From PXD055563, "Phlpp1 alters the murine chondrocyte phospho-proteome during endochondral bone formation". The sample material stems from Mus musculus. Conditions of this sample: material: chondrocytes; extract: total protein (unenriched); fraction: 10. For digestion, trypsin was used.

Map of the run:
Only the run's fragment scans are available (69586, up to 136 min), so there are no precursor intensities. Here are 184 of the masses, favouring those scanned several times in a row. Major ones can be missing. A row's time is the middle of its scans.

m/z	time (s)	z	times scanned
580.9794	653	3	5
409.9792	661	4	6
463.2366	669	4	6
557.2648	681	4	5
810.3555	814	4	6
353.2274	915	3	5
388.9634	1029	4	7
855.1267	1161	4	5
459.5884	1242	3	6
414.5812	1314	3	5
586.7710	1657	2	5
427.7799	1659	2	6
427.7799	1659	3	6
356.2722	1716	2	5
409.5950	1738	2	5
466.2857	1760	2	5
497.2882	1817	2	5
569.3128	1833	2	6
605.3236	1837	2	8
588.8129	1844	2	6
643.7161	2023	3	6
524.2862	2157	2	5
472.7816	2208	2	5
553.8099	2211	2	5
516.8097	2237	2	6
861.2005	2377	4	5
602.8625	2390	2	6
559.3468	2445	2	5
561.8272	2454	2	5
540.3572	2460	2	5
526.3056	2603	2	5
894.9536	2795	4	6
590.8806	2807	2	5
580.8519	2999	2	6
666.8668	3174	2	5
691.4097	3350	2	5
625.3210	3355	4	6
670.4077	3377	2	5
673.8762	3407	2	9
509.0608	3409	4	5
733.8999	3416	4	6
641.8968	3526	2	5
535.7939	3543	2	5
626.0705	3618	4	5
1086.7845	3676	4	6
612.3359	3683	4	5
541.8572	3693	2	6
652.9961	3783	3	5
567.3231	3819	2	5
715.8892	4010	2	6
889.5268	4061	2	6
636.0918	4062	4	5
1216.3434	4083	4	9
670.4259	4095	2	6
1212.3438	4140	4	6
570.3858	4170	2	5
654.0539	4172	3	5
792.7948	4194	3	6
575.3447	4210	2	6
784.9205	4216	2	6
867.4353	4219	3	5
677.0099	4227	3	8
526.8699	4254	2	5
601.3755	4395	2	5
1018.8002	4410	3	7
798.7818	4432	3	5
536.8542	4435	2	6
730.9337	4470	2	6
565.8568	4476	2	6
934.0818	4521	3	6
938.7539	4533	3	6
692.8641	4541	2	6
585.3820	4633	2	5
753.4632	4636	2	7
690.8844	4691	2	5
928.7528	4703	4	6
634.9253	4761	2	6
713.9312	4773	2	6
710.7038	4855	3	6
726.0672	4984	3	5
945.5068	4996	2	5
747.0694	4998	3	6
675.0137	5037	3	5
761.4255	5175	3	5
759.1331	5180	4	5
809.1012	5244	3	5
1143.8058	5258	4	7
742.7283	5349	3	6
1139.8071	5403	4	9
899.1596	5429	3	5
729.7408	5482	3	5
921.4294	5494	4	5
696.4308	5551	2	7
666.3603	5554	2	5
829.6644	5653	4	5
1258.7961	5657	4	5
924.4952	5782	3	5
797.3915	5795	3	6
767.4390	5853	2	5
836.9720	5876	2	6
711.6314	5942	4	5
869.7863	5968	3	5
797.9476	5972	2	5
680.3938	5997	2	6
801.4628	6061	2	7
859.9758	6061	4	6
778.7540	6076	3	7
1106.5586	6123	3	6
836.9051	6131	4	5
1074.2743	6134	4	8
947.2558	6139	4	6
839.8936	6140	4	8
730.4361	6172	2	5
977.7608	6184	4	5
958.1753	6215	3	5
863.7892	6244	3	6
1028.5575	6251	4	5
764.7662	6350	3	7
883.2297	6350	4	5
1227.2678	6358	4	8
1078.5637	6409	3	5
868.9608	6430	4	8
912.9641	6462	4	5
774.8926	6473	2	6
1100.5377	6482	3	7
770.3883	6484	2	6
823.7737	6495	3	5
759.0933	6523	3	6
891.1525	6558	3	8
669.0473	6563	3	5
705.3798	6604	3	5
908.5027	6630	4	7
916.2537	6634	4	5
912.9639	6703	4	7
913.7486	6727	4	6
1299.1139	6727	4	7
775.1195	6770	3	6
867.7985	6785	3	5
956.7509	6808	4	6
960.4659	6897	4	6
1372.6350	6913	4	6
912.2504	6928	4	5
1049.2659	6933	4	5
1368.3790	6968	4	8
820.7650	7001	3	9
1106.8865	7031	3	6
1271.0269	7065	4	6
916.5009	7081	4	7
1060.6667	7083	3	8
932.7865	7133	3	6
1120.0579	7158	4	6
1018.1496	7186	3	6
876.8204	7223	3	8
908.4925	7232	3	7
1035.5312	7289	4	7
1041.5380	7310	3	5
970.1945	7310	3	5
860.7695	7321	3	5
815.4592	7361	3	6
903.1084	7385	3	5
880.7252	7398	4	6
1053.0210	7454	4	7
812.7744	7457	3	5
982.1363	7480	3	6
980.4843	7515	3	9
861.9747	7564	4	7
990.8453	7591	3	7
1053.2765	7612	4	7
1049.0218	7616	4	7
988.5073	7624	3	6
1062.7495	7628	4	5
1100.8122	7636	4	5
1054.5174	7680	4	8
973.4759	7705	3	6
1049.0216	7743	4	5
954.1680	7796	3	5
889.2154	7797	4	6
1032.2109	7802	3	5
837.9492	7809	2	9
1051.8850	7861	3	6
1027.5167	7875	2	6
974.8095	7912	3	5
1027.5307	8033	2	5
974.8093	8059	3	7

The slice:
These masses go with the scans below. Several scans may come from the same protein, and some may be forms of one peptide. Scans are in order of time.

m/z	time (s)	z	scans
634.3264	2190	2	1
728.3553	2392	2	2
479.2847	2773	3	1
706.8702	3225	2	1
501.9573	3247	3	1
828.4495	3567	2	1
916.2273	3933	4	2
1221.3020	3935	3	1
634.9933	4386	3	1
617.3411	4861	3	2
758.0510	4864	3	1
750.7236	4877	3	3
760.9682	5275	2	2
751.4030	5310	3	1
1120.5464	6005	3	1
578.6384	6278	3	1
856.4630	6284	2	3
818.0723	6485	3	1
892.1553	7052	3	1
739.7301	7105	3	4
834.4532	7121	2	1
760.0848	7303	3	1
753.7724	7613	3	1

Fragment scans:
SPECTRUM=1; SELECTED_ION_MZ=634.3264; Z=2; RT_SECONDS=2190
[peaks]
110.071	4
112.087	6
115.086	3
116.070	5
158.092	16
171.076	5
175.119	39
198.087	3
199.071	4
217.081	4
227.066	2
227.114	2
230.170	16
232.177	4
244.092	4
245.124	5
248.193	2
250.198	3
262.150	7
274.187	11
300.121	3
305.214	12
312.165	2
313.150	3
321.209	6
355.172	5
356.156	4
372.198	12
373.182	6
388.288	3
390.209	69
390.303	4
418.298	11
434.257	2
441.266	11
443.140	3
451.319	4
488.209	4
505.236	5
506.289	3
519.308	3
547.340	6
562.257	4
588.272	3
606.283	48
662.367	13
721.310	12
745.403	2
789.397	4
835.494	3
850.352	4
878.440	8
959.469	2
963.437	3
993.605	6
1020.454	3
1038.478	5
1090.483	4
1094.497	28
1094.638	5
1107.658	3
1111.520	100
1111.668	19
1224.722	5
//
Marked peaks:
- 112.09: immonium R-NH3
- 158.09: y1-NH3
- 175.12: y1
- 199.07: DT-H2O internal
- 217.08: DT internal
- 244.09: DQ internal
- 245.12: y2-NH3
- 262.15: y2
- 305.21: intact tag
- 372.20: y3-H2O
- 373.18: y3-NH3
- 390.21: y3
- 390.30: a1
- 418.30: b1
- 488.21: y4-NH3
- 505.24: y4
- 547.34: b2
- 588.27: y5-H2O
- 606.28: y5
- 662.37: b3
- 721.31: y6
- 745.40: b4-H2O
- 850.35: y7
- 878.44: b5
Shortlist:
- [+304.2071]-LEDTDQSR (confident, 99%)
Protein: Nondiscriminating glutamyl-tRNA synthetase EARS2, mitochondrial (Ears2, Q9CXJ1)

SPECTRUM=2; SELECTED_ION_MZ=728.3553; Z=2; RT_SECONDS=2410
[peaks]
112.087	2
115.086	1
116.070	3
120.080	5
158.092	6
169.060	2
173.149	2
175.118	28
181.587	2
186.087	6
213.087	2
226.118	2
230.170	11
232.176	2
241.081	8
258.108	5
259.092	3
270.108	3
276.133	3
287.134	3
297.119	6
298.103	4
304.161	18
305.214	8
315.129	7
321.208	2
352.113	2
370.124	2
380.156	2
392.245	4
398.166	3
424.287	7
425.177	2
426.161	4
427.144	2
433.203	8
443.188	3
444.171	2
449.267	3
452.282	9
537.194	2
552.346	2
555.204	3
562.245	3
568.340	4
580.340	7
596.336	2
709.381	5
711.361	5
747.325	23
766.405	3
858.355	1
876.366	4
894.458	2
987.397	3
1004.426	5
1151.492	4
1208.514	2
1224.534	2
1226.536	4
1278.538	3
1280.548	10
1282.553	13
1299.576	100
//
Marked peaks:
- 112.09: immonium R-NH3
- 120.08: immonium F
- 158.09: y1-NH3
- 175.12: y1
- 287.13: y2-NH3
- 297.12: QEG-H2O internal
- 304.16: y2
- 305.21: intact tag
- 315.13: QEG internal
- 424.29: a1
- 433.20: y3
- 443.19: QEGQ internal
- 444.17: EGQE internal
- 452.28: b1
- 552.35: a2
- 562.25: y4
- 580.34: b2
- 709.38: b3
- 747.33: y6
- 766.41: b4
- 858.36: y7-H2O
- 876.37: y7
- 894.46: b5
- 987.40: y8-NH3
- 1004.43: y8
Shortlist:
- [+304.2071]-FQEGQEEER (confident, 99%)
Protein: Coagulation factor XIII A chain (F13a1, Q8BH61)

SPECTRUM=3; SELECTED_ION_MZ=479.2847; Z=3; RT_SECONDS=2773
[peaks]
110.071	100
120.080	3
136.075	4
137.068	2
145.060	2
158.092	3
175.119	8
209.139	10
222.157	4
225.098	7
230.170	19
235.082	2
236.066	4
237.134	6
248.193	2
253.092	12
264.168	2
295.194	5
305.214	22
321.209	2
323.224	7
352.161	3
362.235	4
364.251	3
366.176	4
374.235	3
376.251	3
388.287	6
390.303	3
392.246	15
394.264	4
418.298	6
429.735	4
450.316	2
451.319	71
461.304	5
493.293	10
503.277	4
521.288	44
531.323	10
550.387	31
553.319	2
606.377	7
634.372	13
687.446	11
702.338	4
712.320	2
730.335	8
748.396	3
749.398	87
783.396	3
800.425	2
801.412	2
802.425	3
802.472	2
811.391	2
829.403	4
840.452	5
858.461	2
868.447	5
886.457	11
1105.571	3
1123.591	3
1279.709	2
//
Marked peaks:
- 110.07: immonium H
- 209.14: HV-CO internal
- 225.10: DH-CO internal
- 237.13: HV internal
- 253.09: DH internal
- 305.21: intact tag
- 352.16: DHV internal
- 364.25: a1
- 366.18: IDH internal
- 392.25: b1
- 451.32: y1
- 493.29: a2
- 503.28: b2-H2O
- 521.29: b2
- 550.39: y2
- 606.38: a3
- 634.37: b3
- 687.45: y3
- 749.40: b4
- 802.47: y4
- 858.46: a5
- 868.45: b5-H2O
- 886.46: b5
Shortlist:
- [+304.2071]-SEIDHVK[+304.2071] (confident, 99%)
Protein: Keratin, type II cytoskeletal 6B (KRT6B, P04259, Homo sapiens) (or a close relative), a common contaminant

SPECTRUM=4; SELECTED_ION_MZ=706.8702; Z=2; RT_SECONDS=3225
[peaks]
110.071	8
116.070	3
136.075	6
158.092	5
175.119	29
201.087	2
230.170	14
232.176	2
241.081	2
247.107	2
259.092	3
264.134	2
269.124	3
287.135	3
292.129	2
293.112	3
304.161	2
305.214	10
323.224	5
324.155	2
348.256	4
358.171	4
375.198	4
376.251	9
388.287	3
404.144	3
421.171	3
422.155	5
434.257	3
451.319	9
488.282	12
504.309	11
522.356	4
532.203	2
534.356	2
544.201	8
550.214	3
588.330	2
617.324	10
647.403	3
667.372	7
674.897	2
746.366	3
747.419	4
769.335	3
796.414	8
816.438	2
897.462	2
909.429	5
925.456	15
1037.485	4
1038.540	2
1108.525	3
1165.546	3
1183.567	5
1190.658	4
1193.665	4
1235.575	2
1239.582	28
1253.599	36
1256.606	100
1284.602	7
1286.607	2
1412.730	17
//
Marked peaks:
- 136.08: immonium Y
- 158.09: y1-NH3
- 175.12: y1
- 287.14: y2-NH3
- 304.16: y2
- 305.21: intact tag
- 348.26: a1
- 358.17: y3-NH3
- 375.20: y3
- 376.25: b1
- 404.14: YEE-H2O internal
- 421.17: QYE internal
- 422.16: YEE internal
- 488.28: y4
- 504.31: b2
- 550.21: QYEE internal
- 617.32: y5
- 667.37: b3
- 746.37: y6
- 796.41: b4
- 897.46: a5
- 909.43: y7
- 925.46: b5
- 1037.49: y8
- 1038.54: b6
- 1412.73: precursor
Shortlist:
- [+304.2071]-AQYEEIAQ[+0.9840]R (confident, 99%)
Protein: Keratin, type II cytoskeletal 6B (KRT6B, P04259, Homo sapiens) (or a close relative), a common contaminant

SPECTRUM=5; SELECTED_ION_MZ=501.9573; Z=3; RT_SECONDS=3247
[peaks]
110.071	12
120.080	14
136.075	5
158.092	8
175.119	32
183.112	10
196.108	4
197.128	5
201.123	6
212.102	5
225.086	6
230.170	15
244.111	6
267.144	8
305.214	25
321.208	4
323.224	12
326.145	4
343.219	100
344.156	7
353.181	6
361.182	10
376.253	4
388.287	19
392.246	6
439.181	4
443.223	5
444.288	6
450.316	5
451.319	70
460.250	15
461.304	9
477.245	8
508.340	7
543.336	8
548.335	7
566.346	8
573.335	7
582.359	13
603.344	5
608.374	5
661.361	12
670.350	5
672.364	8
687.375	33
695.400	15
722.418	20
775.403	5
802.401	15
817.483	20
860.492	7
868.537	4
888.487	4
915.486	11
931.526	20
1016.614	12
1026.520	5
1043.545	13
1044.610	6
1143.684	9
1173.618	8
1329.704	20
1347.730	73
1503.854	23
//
Marked peaks:
- 158.09: y1-NH3
- 175.12: y1
- 305.21: intact tag
- 343.22: b3-NH3^2+
- 344.16: y3-NH3
- 361.18: y3
- 443.22: y4-NH3
- 460.25: y4
- 573.34: y5
- 670.35: y6-NH3
- 687.38: y6
- 802.40: y7
- 817.48: b4
- 915.49: y8
- 931.53: b5
- 1016.61: a6
- 1026.52: y9-NH3
- 1043.55: y9
- 1044.61: b6
- 1143.68: b7
- 1503.85: precursor
Shortlist:
- [+304.2071]-RQLDNIVGER (confident, 99%)
Protein: Keratin, type II cytoskeletal 6B (KRT6B, P04259, Homo sapiens) (or a close relative), a common contaminant

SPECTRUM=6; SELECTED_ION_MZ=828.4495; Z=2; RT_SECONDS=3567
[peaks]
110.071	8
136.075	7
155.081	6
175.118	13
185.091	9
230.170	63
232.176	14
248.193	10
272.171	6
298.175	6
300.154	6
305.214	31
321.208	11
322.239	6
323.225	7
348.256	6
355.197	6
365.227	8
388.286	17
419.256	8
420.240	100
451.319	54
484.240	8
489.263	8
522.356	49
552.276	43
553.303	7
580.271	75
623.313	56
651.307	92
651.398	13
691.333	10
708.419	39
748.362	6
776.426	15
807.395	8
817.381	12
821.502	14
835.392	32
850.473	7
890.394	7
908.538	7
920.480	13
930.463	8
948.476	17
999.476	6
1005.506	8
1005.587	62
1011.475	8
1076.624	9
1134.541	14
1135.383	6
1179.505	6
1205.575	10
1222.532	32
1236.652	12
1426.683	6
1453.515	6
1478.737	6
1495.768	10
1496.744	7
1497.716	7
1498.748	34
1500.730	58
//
Marked peaks:
- 185.09: PS internal
- 298.18: PSL internal
- 300.15: LGE internal
- 305.21: intact tag
- 355.20: PSLG internal
- 420.24: b1
- 451.32: y1
- 484.24: PSLGE internal
- 522.36: y2
- 552.28: a2
- 580.27: b2
- 623.31: a3
- 651.31: b3
- 651.40: y3
- 708.42: y4
- 748.36: b4
- 807.40: a5
- 817.38: b5-H2O
- 821.50: y5
- 835.39: b5
- 908.54: y6
- 920.48: a6
- 930.46: b6-H2O
- 948.48: b6
- 1005.51: b7
- 1005.59: y7
- 1076.62: y8
- 1134.54: b8
- 1205.58: b9
- 1236.65: y9
Shortlist:
- [+304.2071]-DC[+57.0215]APSLGEAK[+304.2071] (confident, 99%)
Protein: Nucleolar protein 1 (Nop2, E9QN31)

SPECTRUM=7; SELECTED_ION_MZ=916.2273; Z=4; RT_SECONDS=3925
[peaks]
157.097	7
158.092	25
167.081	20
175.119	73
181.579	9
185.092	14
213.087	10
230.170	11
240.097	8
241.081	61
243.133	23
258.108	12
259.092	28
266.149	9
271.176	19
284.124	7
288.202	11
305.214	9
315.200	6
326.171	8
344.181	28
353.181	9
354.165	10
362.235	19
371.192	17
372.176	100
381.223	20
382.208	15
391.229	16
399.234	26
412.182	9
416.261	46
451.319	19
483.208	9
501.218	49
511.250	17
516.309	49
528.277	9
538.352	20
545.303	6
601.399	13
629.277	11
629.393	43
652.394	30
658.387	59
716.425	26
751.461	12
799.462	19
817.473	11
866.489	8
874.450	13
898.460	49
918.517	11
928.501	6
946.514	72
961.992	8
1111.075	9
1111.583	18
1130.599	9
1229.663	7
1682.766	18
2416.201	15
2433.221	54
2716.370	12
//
Marked peaks:
- 284.12: PDA internal
- 305.21: intact tag
- 362.24: b1
- 412.18: PDAQ internal
- 451.32: y1
- 511.25: PDAQV internal
- 516.31: b3
- 538.35: y2
- 601.40: a4
- 629.39: b4
- 652.39: y3
- 716.43: b5
- 751.46: y4
- 799.46: b6-H2O
- 817.47: b6
- 866.49: y5
- 918.52: a7
- 928.50: b7-H2O
- 946.51: b7
- 961.99: y16^2+
- 1111.08: y19^2+
- 1111.58: y19^2+ iso1
- 1130.60: b9
- 1229.66: b10
- 2416.20: y21-NH3
- 2433.22: y21
- 2716.37: y24
Shortlist:
- [+304.2071]-GPGLSTEPSVPDAQVSTRPSQSAGNADVNSK[+304.2071] (confident, 99%)
Protein: Nucleolar protein 1 (Nop2, E9QN31)

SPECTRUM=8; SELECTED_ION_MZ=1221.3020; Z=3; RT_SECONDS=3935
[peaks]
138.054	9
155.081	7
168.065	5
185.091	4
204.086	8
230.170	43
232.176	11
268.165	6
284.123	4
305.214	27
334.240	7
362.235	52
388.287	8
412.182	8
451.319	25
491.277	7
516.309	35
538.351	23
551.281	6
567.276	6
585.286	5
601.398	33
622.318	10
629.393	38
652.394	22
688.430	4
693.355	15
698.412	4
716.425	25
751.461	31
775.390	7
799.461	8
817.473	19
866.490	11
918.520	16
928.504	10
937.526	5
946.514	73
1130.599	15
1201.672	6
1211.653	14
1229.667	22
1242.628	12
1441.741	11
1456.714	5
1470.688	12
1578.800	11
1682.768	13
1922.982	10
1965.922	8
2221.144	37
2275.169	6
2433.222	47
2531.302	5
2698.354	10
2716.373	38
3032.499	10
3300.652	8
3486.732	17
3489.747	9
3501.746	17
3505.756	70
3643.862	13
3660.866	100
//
The same neutral mass as scan 7, at another charge and at about the same time. Recurring here: scan 7's b10, y1, y2, y3, y4, y5, y21 and y24.
Marked peaks:
- 155.08: PG internal
- 185.09: PS internal
- 268.17: PGL internal
- 284.12: PDA internal
- 305.21: intact tag
- 334.24: a1
- 362.24: b1
- 412.18: PDAQ internal
- 451.32: y1
- 516.31: b3
- 538.35: y2
- 567.28: PSVPDA internal
- 585.29: PGLSTE internal
- 601.40: a4
- 629.39: b4
- 652.39: y3
- 688.43: a5
- 698.41: b5-H2O
- 716.43: b5
- 751.46: y4
- 799.46: b6-H2O
- 817.47: b6
- 866.49: y5
- 918.52: a7
- 928.50: b7-H2O
- 937.53: y6
- 946.51: b7
- 1130.60: b9
- 1201.67: a10
- 1211.65: b10-H2O
- 1229.67: b10
- 1441.74: b12
- 1578.80: y13
- 1922.98: y16
- 2221.14: y19
- 2433.22: y21
- 2698.35: y24-H2O
- 2716.37: y24
- 3300.65: y30
Shortlist:
- [+304.2071]-GPGLSTEPSVPDAQVSTRPSQSAGNADVNSK[+304.2071] (confident, 99%)
Protein: Nucleolar protein 1 (Nop2, E9QN31)

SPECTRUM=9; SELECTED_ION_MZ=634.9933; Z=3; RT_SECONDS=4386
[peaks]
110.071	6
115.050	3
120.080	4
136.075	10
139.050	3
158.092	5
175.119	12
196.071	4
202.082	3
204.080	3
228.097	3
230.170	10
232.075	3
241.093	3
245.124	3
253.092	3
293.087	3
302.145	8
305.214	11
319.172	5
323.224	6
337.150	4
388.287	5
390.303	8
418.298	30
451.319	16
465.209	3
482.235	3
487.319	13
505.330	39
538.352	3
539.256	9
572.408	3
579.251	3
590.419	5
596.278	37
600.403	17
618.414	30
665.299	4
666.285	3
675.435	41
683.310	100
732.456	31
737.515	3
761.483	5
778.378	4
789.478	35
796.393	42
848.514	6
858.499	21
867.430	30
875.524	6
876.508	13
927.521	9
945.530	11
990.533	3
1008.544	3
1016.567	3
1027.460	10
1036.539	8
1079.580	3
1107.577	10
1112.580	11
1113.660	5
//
Marked peaks:
- 115.05: GG internal
- 136.08: immonium Y
- 158.09: y1-NH3
- 175.12: y1
- 202.08: GGS internal
- 204.08: C[+57.0215]A-CO internal
- 232.08: C[+57.0215]A internal
- 245.12: y2-NH3
- 302.15: y3-NH3
- 305.21: intact tag
- 319.17: y3
- 390.30: a1
- 418.30: b1
- 465.21: y4-NH3
- 482.24: y4
- 487.32: b2-H2O
- 505.33: b2
- 539.26: y5
- 579.25: y6-NH3
- 590.42: a3
- 596.28: y6
- 600.40: b3-H2O
- 618.41: b3
- 665.30: y7-H2O
- 666.29: y7-NH3
- 675.44: b4
- 683.31: y7
- 732.46: b5
- 761.48: a6
- 778.38: y8-H2O
- 789.48: b6
- 796.39: y8
- 848.51: a7
- 858.50: b7-H2O
- 867.43: y9
- 876.51: b7
- 1008.54: a8
- 1027.46: y10
- 1036.54: b8
- 1079.58: a9
- 1107.58: b9
Shortlist:
- [+304.2071]-ISIGGGSC[+57.0215]AISGGYGSR (confident, 99%)
Protein: Keratin, type II cytoskeletal 6B (KRT6B, P04259, Homo sapiens) (or a close relative), a common contaminant

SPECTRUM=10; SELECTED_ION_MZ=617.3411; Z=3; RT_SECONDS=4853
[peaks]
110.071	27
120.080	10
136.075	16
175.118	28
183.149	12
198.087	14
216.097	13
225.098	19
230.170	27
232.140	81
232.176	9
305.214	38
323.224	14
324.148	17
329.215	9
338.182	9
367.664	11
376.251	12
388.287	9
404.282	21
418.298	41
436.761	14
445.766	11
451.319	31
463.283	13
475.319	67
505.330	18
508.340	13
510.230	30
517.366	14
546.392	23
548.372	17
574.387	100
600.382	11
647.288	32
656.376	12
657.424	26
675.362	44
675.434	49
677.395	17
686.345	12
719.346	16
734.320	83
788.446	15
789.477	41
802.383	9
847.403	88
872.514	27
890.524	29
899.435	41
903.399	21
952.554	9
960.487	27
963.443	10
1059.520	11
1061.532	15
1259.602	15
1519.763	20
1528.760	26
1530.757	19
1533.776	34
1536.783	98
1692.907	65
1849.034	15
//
Marked peaks:
- 110.07: immonium H
- 136.08: immonium Y
- 175.12: y1
- 198.09: TN-H2O internal
- 216.10: TN internal
- 225.10: SH internal
- 232.14: y2
- 305.21: intact tag
- 324.15: y5^2+
- 338.18: ISH internal
- 367.66: y6^2+
- 418.30: b1
- 475.32: b2
- 510.23: y4
- 546.39: a3
- 574.39: b3
- 647.29: y5
- 657.42: b4-H2O
- 675.43: b4
- 734.32: y6
- 789.48: b5
- 847.40: y7
- 872.51: b6-H2O
- 890.52: b6
- 960.49: y8
- 1061.53: y9
- 1259.60: y11-NH3
Shortlist:
- [+304.2071]-LGVTNTIISHYDGR (confident, 99%)
Protein: Nucleolar protein 1 (Nop2, E9QN31)

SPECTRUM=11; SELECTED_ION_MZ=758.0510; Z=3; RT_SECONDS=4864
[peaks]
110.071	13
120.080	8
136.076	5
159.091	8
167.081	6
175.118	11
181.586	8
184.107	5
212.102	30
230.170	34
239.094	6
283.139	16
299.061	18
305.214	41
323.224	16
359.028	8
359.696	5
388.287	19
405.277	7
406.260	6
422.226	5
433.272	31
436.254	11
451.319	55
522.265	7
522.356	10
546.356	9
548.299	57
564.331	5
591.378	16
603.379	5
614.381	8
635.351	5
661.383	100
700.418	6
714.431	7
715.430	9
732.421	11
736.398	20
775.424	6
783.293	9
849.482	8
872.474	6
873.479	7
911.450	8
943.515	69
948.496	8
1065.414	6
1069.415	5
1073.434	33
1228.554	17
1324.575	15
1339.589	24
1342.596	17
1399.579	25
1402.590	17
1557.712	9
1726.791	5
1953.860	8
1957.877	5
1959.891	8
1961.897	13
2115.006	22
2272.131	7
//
Marked peaks:
- 136.08: immonium Y
- 305.21: intact tag
- 405.28: a1
- 433.27: b1
- 451.32: y1
- 546.36: b2
- 603.38: b3
- 614.38: y2
- 715.43: y3
- 775.42: b5
- 1557.71: b12
- 1726.79: y13
- 2272.13: precursor
Shortlist:
- [+304.2071]-QIGGDGMQDITDTYK[+304.2071] and a sodium ion in place of a proton (+21.982 Da), position not fixed by the fragments (fairly confident, 90%)
Protein: Coagulation factor XIII A chain (F13a1, Q8BH61)

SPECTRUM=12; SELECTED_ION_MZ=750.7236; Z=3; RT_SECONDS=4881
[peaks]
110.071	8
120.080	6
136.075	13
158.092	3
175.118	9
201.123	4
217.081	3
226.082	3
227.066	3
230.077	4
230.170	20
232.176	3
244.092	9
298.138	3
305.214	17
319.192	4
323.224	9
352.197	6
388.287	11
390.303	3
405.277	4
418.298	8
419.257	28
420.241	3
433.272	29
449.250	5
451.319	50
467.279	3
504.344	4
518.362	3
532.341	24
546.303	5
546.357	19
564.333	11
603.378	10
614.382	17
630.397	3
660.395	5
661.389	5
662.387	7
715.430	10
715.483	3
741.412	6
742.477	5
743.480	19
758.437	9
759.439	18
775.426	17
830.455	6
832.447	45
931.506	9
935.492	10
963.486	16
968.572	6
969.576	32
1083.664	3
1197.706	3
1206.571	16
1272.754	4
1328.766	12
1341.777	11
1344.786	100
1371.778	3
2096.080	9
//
Compared with scan 11, the neutral mass is about 21.98 Da lighter. Shared peaks include scan 11's b1, b2, b3, b5, y1, y2 and y3.
Marked peaks:
- 136.08: immonium Y
- 230.08: GGD internal
- 305.21: intact tag
- 405.28: a1
- 433.27: b1
- 451.32: y1
- 518.36: a2
- 546.36: b2
- 603.38: b3
- 614.38: y2
- 660.40: b4
- 715.43: y3
- 775.43: b5
- 830.46: y4
- 832.45: b6
- 931.51: y5
- 935.49: a7
- 963.49: b7
- 1206.57: b9
Shortlist:
- [+304.2071]-QIGGDGMQDITDTYK[+304.2071] (confident, 99%)
Protein: Coagulation factor XIII A chain (F13a1, Q8BH61)

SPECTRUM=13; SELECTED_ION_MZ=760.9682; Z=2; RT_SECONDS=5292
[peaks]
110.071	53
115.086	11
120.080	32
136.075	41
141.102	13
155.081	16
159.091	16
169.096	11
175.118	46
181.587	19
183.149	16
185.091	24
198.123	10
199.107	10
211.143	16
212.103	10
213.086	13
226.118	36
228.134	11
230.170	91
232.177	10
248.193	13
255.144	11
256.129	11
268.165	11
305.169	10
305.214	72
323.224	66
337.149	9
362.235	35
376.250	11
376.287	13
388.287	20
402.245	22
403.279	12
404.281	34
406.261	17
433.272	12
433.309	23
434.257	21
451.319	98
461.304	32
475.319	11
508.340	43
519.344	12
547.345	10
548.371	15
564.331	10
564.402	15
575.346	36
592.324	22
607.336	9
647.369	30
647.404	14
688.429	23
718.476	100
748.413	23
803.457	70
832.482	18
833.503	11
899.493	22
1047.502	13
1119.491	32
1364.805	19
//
Marked peaks:
- 268.17: PLG internal
- 305.21: intact tag
- 362.24: b1
- 433.31: a2
- 451.32: y1
- 461.30: b2
- 508.34: y2
- 575.35: b3
- 688.43: b4
- 718.48: y4
- 803.46: b5
- 833.50: y5
Shortlist:
- [+304.2071]-GVNLDPLGK[+304.2071] (confident, 99%)
Protein: Nucleolar protein 1 (Nop2, E9QN31)

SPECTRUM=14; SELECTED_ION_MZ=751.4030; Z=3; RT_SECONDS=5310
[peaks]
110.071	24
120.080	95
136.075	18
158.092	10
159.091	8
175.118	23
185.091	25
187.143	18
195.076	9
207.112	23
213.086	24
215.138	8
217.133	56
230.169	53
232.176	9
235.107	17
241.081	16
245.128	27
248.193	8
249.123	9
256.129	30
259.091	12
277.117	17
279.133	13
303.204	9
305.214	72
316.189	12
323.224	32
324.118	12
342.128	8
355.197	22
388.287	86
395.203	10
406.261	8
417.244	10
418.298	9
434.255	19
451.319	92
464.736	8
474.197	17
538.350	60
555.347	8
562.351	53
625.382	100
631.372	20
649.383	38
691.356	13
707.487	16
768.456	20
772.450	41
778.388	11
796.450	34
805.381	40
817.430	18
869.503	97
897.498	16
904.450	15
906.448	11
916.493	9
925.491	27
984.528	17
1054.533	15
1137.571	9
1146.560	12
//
Marked peaks:
- 120.08: immonium F
- 185.09: DP-CO internal
- 187.14: TL-CO internal
- 207.11: SF-CO internal
- 213.09: DP internal
- 215.14: TL internal
- 217.13: PF-CO internal
- 235.11: SF internal
- 241.08: EE-H2O internal
- 245.13: PF internal
- 249.12: FE-CO internal
- 259.09: EE internal
- 277.12: FE internal
- 305.21: intact tag
- 316.19: b3-H2O^2+
- 451.32: y1
- 538.35: y2
- 562.35: b2
- 625.38: y3
- 631.37: b3-H2O
- 649.38: b3
- 768.46: a4
- 772.45: y4
- 796.45: b4
- 869.50: y5
- 897.50: a5
- 925.49: b5
- 984.53: y6
- 1054.53: b6
- 1137.57: b7-H2O
Shortlist:
- K[+304.2071]ESFEETLDPFSSK[+304.2071] (confident, 99%)
Protein: Coagulation factor XIII A chain (F13a1, Q8BH61)

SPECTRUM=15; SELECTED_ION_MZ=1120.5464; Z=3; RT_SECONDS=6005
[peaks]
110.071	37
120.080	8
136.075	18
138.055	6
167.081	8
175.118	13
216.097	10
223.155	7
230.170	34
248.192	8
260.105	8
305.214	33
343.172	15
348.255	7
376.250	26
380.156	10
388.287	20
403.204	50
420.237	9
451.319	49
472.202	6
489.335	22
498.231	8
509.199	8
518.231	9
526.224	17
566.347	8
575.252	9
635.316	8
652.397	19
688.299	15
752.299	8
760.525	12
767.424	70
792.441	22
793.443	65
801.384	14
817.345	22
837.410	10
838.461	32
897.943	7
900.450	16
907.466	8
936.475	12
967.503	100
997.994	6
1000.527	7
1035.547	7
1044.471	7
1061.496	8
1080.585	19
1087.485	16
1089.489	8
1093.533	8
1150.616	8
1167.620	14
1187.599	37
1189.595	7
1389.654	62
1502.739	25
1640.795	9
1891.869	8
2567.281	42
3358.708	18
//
Marked peaks:
- 110.07: immonium H
- 136.08: immonium Y
- 175.12: y1
- 305.21: intact tag
- 348.26: a1
- 376.25: b1
- 403.20: y3
- 489.34: b2
- 518.23: y4
- 652.40: b3
- 688.30: y6-CH4SO
- 752.30: y6
- 767.42: b4
- 801.38: y7-CH4SO
- 838.46: b5
- 900.45: y8-CH4SO
- 967.50: b6
- 1080.59: b7
- 1167.62: b8
- 1187.60: y11-CH4SO
- 1389.65: y13-CH4SO
- 1502.74: y14-CH4SO
Shortlist:
- [+304.2071]-ALYDAELSQMQTHISDTSVVLSM[+15.9949]DNNR as its M+1 isotope (fairly confident, 85%)
Protein: Keratin, type II cytoskeletal 6B (KRT6B, P04259, Homo sapiens) (or a close relative), a common contaminant

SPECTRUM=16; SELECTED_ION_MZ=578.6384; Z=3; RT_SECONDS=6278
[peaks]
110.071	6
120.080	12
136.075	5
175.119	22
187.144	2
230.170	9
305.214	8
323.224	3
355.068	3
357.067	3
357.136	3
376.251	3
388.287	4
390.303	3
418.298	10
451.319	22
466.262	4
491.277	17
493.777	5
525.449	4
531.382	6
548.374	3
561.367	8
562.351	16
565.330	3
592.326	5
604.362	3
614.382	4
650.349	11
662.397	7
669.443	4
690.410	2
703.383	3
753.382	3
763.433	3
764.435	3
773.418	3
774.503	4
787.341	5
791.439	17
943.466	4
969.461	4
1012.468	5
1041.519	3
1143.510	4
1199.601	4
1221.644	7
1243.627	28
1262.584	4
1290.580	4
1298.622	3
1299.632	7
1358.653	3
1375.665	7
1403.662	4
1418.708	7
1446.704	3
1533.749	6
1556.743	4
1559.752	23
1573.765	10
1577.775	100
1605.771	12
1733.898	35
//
Marked peaks:
- 120.08: immonium F
- 175.12: y1
- 305.21: intact tag
- 376.25: b1
- 491.28: b2
- 592.33: b3
- 662.40: y5
- 791.44: y6
- 943.47: b6
- 1012.47: y8-NH3
- 1243.63: y10
- 1299.63: b9
- 1358.65: y11
- 1418.71: a10
- 1446.70: b10
- 1733.90: precursor
Shortlist:
- [+304.2071]-ADTLTDEINFLR + a sodium ion in place of a proton (+21.982 Da) (site open) (fairly confident, 90%)
Protein: Keratin, type II cytoskeletal 6B (KRT6B, P04259, Homo sapiens) (or a close relative), a common contaminant

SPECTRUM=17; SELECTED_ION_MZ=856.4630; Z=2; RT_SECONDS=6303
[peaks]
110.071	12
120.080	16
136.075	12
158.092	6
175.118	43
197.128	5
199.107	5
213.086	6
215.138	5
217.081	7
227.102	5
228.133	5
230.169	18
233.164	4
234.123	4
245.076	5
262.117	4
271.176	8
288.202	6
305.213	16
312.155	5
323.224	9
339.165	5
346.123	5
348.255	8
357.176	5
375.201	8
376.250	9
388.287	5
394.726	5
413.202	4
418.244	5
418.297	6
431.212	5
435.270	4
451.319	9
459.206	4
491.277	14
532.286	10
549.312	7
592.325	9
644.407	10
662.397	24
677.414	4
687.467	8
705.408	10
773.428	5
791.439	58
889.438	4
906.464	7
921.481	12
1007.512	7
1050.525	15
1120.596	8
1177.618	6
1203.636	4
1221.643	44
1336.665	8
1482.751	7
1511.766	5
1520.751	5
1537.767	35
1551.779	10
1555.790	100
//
Relative to scan 16, this peptide measures about 21.98 Da lighter. Shared peaks include scan 16's b1, b2, b3, y1, y5 and y6. Shifted by that mass: that scan's b6 to 921.48, y10 to 1221.64, y11 to 1336.67.
Marked peaks:
- 120.08: immonium F
- 158.09: y1-NH3
- 175.12: y1
- 197.13: TL-H2O internal
- 215.14: TL internal
- 217.08: DT internal
- 228.13: IN internal
- 234.12: NF-CO internal
- 245.08: DE internal
- 262.12: NF internal
- 271.18: y2-NH3
- 288.20: y2
- 305.21: intact tag
- 339.17: EIN-H2O internal
- 346.12: TDE internal
- 348.26: a1
- 357.18: EIN internal
- 375.20: INF internal
- 376.25: b1
- 418.24: y3-NH3
- 431.21: DTLT internal
- 435.27: y3
- 459.21: LTDE internal
- 491.28: b2
- 532.29: y4-NH3
- 549.31: y4
- 592.33: b3
- 662.40: y5
- 677.41: a4
- 705.41: b4
- 773.43: y6-H2O
- 791.44: y6
- 889.44: y7-NH3
- 906.46: y7
- 921.48: b6
- 1007.51: y8
- 1050.53: b7
- 1120.60: y9
- 1203.64: y10-H2O
- 1221.64: y10
- 1336.67: y11
Shortlist:
- [+304.2071]-ADTLTDEINFLR (confident, 99%)
Protein: Keratin, type II cytoskeletal 6B (KRT6B, P04259, Homo sapiens) (or a close relative), a common contaminant

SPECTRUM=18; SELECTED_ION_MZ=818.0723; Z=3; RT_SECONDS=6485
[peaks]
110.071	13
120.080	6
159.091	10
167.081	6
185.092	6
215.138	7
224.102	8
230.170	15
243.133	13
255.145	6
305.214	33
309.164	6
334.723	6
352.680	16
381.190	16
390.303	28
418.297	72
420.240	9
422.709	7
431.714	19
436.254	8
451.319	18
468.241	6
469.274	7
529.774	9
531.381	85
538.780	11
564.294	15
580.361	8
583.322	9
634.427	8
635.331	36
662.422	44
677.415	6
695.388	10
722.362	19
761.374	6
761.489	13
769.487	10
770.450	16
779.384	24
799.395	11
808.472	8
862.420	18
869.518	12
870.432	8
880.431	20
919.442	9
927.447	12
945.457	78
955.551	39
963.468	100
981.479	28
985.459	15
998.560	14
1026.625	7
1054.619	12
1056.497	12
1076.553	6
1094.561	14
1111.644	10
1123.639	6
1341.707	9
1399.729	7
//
Marked peaks:
- 120.08: immonium F
- 159.09: immonium W
- 305.21: intact tag
- 436.25: b1
- 451.32: y1
- 580.36: y2
- 583.32: b2
- 695.39: y3
- 799.40: b4
- 808.47: y4
- 870.43: b5
- 985.46: b6
- 1056.50: b7
Shortlist:
- [+304.2071]-MFSEADAC[+57.0215]ELWIDEK[+304.2071] (fairly confident, 90%)
Protein: Spectrin beta chain, non-erythrocytic 1 (Sptbn1, Q62261)
Looks chimeric with: [+304.2071]-LLHTADVC[+57.0215]QLEVALVGASPR/3 at m/z 818.46, with b2 531.38, b4 769.49, y8 770.45, y9 869.52, b6 955.55, y10 998.56, b7 1054.62, y11 1111.64, y13 1399.73

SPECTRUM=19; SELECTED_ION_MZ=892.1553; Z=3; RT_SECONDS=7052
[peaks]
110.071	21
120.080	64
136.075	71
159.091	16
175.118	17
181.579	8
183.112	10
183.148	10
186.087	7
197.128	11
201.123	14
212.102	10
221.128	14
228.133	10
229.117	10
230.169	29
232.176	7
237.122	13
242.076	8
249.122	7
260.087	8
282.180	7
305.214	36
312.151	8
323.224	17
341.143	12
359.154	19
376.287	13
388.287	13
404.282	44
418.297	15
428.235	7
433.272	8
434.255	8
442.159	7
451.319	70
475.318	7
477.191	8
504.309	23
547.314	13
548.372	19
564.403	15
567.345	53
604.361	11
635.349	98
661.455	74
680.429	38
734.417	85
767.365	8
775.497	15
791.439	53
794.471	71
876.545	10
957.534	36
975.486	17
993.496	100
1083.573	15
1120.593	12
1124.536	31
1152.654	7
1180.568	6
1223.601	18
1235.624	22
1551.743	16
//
Marked peaks:
- 120.08: immonium F
- 183.11: VT-H2O internal
- 201.12: VT internal
- 212.10: NP internal
- 221.13: FT-CO internal
- 229.12: VE internal
- 242.08: GSD-H2O internal
- 249.12: FT internal
- 260.09: GSD internal
- 305.21: intact tag
- 359.15: VGSD internal
- 433.27: b2
- 451.32: y1
- 504.31: b3
- 564.40: y2
- 635.35: b4
- 661.46: y3
- 734.42: b5
- 775.50: y4
- 791.44: b6
- 876.55: y5
- 975.49: b8-H2O
- 993.50: b8
- 1124.54: b9
- 1152.65: y7
- 1223.60: b10
Shortlist:
- [+304.2071]-GAAMVGSDMVVTVEFTNPLK[+304.2071] (confident, 99%)
Protein: Coagulation factor XIII A chain (F13a1, Q8BH61)

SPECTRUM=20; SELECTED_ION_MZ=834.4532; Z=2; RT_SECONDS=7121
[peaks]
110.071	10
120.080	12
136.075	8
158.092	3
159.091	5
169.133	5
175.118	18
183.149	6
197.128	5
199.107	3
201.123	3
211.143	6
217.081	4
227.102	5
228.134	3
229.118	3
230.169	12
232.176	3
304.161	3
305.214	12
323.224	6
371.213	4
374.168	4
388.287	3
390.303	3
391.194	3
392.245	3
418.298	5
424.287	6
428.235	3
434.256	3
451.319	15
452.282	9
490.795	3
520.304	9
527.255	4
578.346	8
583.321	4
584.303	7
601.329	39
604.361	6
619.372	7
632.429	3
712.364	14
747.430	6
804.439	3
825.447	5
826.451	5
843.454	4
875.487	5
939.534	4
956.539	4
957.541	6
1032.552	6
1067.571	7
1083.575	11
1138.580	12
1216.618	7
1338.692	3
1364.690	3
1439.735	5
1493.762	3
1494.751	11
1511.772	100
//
Marked peaks:
- 120.08: immonium F
- 158.09: y1-NH3
- 175.12: y1
- 304.16: y2
- 305.21: intact tag
- 374.17: y3-NH3
- 391.19: y3
- 424.29: a1
- 452.28: b1
- 583.32: b2
- 584.30: y5-NH3
- 601.33: y5
- 712.36: b3
- 825.45: b4
- 826.45: b4 iso1
- 843.45: y7
- 956.54: y8
- 1067.57: b6
- 1216.62: y10
Shortlist:
- [+304.2071]-FMELLEPLSER (confident, 99%)
Protein: Spectrin beta chain, non-erythrocytic 1 (Sptbn1, Q62261)

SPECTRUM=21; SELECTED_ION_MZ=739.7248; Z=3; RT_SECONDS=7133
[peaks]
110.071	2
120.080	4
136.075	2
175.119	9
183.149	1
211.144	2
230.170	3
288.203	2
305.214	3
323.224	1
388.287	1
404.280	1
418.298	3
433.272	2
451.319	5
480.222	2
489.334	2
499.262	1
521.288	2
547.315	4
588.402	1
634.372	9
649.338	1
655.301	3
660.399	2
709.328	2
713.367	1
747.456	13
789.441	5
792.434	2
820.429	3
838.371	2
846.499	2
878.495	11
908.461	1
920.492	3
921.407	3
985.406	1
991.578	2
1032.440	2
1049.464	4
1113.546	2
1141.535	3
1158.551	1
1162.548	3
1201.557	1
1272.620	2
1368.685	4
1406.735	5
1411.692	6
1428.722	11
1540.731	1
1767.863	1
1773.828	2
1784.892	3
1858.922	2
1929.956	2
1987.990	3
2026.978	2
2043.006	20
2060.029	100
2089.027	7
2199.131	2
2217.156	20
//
Marked peaks:
- 120.08: immonium F
- 136.08: immonium Y
- 175.12: y1
- 288.20: y2
- 305.21: intact tag
- 433.27: b1
- 499.26: y4-NH3
- 547.32: b2
- 660.40: b3
- 792.43: y6
- 920.49: y7
- 1406.74: y11
- 1540.73: y12-NH3
- 1767.86: y14-NH3
- 1784.89: y14
- 1929.96: b13
- 2217.16: precursor
Shortlist:
- [+304.2071]-QNLEPLFEQYINNLR, carrying a sodium ion in place of a proton (+21.982 Da) at an undetermined site (tentative, 40%)
Protein: Keratin, type II cytoskeletal 6B (KRT6B, P04259, Homo sapiens) (or a close relative), a common contaminant, if the peptide is right

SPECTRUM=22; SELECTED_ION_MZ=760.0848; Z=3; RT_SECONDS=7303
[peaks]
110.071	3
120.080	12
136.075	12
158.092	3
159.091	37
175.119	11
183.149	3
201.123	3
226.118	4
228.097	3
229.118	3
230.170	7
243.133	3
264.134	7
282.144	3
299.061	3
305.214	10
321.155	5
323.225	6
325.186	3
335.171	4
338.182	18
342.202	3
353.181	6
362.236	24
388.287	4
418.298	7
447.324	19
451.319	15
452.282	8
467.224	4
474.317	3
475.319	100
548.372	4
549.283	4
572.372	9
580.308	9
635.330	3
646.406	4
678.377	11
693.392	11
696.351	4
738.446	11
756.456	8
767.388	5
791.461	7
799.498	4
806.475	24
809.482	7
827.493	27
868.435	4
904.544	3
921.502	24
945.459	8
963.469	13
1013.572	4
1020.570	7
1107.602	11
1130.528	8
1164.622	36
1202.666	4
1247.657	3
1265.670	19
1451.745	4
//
Marked peaks:
- 136.08: immonium Y
- 158.09: y1-NH3
- 159.09: immonium W
- 175.12: y1
- 201.12: DI-CO internal
- 229.12: DI internal
- 243.13: LE internal
- 282.14: y4-NH3^2+
- 305.21: intact tag
- 321.16: y2-NH3
- 338.18: y2
- 342.20: DIL internal
- 353.18: PPSA internal
- 362.24: b1
- 447.32: a2
- 467.22: y3
- 475.32: b2
- 572.37: b3
- 580.31: y4
- 693.39: y5
- 738.45: b5-H2O
- 756.46: b5
- 799.50: a6
- 806.48: y6
- 809.48: b6-H2O
- 827.49: b6
- 921.50: y7
- 1013.57: b7
- 1020.57: y8
- 1107.60: y9
- 1164.62: y10
- 1247.66: y11-H2O
- 1265.67: y11
- 1451.75: y12
Shortlist:
- [+304.2071]-GIPPSAWTGSVDILLEYR (confident, 99%)
Protein: Coagulation factor XIII A chain (F13a1, Q8BH61)

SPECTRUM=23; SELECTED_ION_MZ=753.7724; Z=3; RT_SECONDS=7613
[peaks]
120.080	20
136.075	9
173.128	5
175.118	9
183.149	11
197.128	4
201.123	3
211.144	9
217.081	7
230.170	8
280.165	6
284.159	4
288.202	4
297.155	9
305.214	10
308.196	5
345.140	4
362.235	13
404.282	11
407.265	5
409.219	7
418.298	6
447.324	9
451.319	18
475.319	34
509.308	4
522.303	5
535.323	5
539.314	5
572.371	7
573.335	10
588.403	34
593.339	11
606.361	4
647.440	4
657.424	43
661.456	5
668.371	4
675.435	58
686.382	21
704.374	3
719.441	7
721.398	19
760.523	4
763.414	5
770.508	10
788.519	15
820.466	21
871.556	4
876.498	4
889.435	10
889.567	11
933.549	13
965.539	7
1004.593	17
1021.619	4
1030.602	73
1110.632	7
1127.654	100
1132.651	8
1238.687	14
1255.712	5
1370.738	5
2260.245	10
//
Marked peaks:
- 120.08: immonium F
- 173.13: LS-CO internal
- 175.12: y1
- 183.15: PL-CO internal
- 201.12: LS internal
- 211.14: PL internal
- 217.08: TD internal
- 305.21: intact tag
- 308.20: PPL internal
- 345.14: TDQ internal
- 362.24: b1
- 407.27: PPLV internal
- 409.22: y3
- 447.32: a2
- 475.32: b2
- 509.31: PLVQA internal
- 522.30: y4
- 535.32: PPLVQ internal
- 588.40: b3
- 593.34: y5
- 606.36: PPLVQA internal
- 647.44: a4
- 657.42: b4-H2O
- 675.44: b4
- 704.37: y6-NH3
- 721.40: y6
- 760.52: a5
- 770.51: b5-H2O
- 788.52: b5
- 820.47: y7
- 871.56: b6-H2O
- 889.57: b6
- 933.55: y8
- 1004.59: b7
- 1030.60: y9
- 1110.63: y10-NH3
- 1127.65: y10
- 1132.65: b8
- 1238.69: y11-NH3
- 1255.71: y11
- 1370.74: y12
Shortlist:
- [+304.2071]-GILSITDQPPLVQAIFSR (confident, 99%)
Protein: Serine/threonine-protein phosphatase 6 regulatory ankyrin repeat subunit C (Ankrd52, Q8BTI7)

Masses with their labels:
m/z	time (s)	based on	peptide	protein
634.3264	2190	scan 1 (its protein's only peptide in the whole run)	[+304.2071]-LEDTDQSR	Ears2 (rests on one peptide)
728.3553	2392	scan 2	[+304.2071]-FQEGQEEER	F13a1
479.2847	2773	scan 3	[+304.2071]-SEIDHVK[+304.2071]	KRT6B of Homo sapiens (or a close relative), a contaminant
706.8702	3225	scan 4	[+304.2071]-AQYEEIAQ[+0.9840]R	KRT6B of Homo sapiens (or a close relative), a contaminant
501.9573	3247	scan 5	[+304.2071]-RQLDNIVGER	KRT6B of Homo sapiens (or a close relative), a contaminant
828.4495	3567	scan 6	[+304.2071]-DC[+57.0215]APSLGEAK[+304.2071]	Nop2
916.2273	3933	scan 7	[+304.2071]-GPGLSTEPSVPDAQVSTRPSQSAGNADVNSK[+304.2071]	Nop2
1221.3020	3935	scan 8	[+304.2071]-GPGLSTEPSVPDAQVSTRPSQSAGNADVNSK[+304.2071]	Nop2
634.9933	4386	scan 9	[+304.2071]-ISIGGGSC[+57.0215]AISGGYGSR	KRT6B of Homo sapiens (or a close relative), a contaminant
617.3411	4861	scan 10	[+304.2071]-LGVTNTIISHYDGR	Nop2
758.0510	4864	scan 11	[+304.2071]-QIGGDGMQDITDTYK[+304.2071] + a sodium ion in place of a proton (+21.982 Da) (site open)	F13a1
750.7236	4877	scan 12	[+304.2071]-QIGGDGMQDITDTYK[+304.2071]	F13a1
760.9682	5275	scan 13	[+304.2071]-GVNLDPLGK[+304.2071]	Nop2
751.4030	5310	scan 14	K[+304.2071]ESFEETLDPFSSK[+304.2071]	F13a1
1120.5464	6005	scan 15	[+304.2071]-ALYDAELSQMQTHISDTSVVLSM[+15.9949]DNNR as its M+1 isotope	KRT6B of Homo sapiens (or a close relative), a contaminant
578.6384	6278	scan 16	[+304.2071]-ADTLTDEINFLR + a sodium ion in place of a proton (+21.982 Da) (site open)	KRT6B of Homo sapiens (or a close relative), a contaminant
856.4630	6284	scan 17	[+304.2071]-ADTLTDEINFLR	KRT6B of Homo sapiens (or a close relative), a contaminant
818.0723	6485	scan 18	[+304.2071]-MFSEADAC[+57.0215]ELWIDEK[+304.2071]	Sptbn1
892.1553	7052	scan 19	[+304.2071]-GAAMVGSDMVVTVEFTNPLK[+304.2071]	F13a1
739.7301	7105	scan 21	[+304.2071]-QNLEPLFEQYINNLR, carrying a sodium ion in place of a proton (+21.982 Da) at an undetermined site (only a guess)	KRT6B of Homo sapiens (or a close relative), a contaminant, if the peptide is right
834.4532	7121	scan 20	[+304.2071]-FMELLEPLSER	Sptbn1
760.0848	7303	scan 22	[+304.2071]-GIPPSAWTGSVDILLEYR	F13a1
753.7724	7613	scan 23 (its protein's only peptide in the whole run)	[+304.2071]-GILSITDQPPLVQAIFSR	Ankrd52 (rests on one peptide)

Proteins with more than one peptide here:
- Scans 2, 11, 12, 14, 19 and 22: 5 peptides of Coagulation factor XIII A chain (F13a1, Q8BH61). These scans cover residues 287-304, 469-492, 571-584 and 639-658 of its 732 residues.
- Scans 3, 4, 5, 9, 15, 16 and 17: 6 peptides of Keratin, type II cytoskeletal 6B (KRT6B, P04259, Homo sapiens), a common contaminant. These scans cover residues 70-86, 223-232, 288-326, 339-347 and 393-399 of its 564 residues. 1 of the peptides could also come from a close relative. Scan 21 may belong here too.
- Scans 6, 7, 8, 10 and 13: 4 peptides of Nucleolar protein 1 (Nop2, E9QN31). These scans cover residues 317-325, 417-430, 641-671 and 724-733 of its 794 residues.
- Scans 18 and 20: 2 peptides of Spectrin beta chain, non-erythrocytic 1 (Sptbn1, Q62261). These scans cover residues 854-868 and 1467-1477 of its 2363 residues.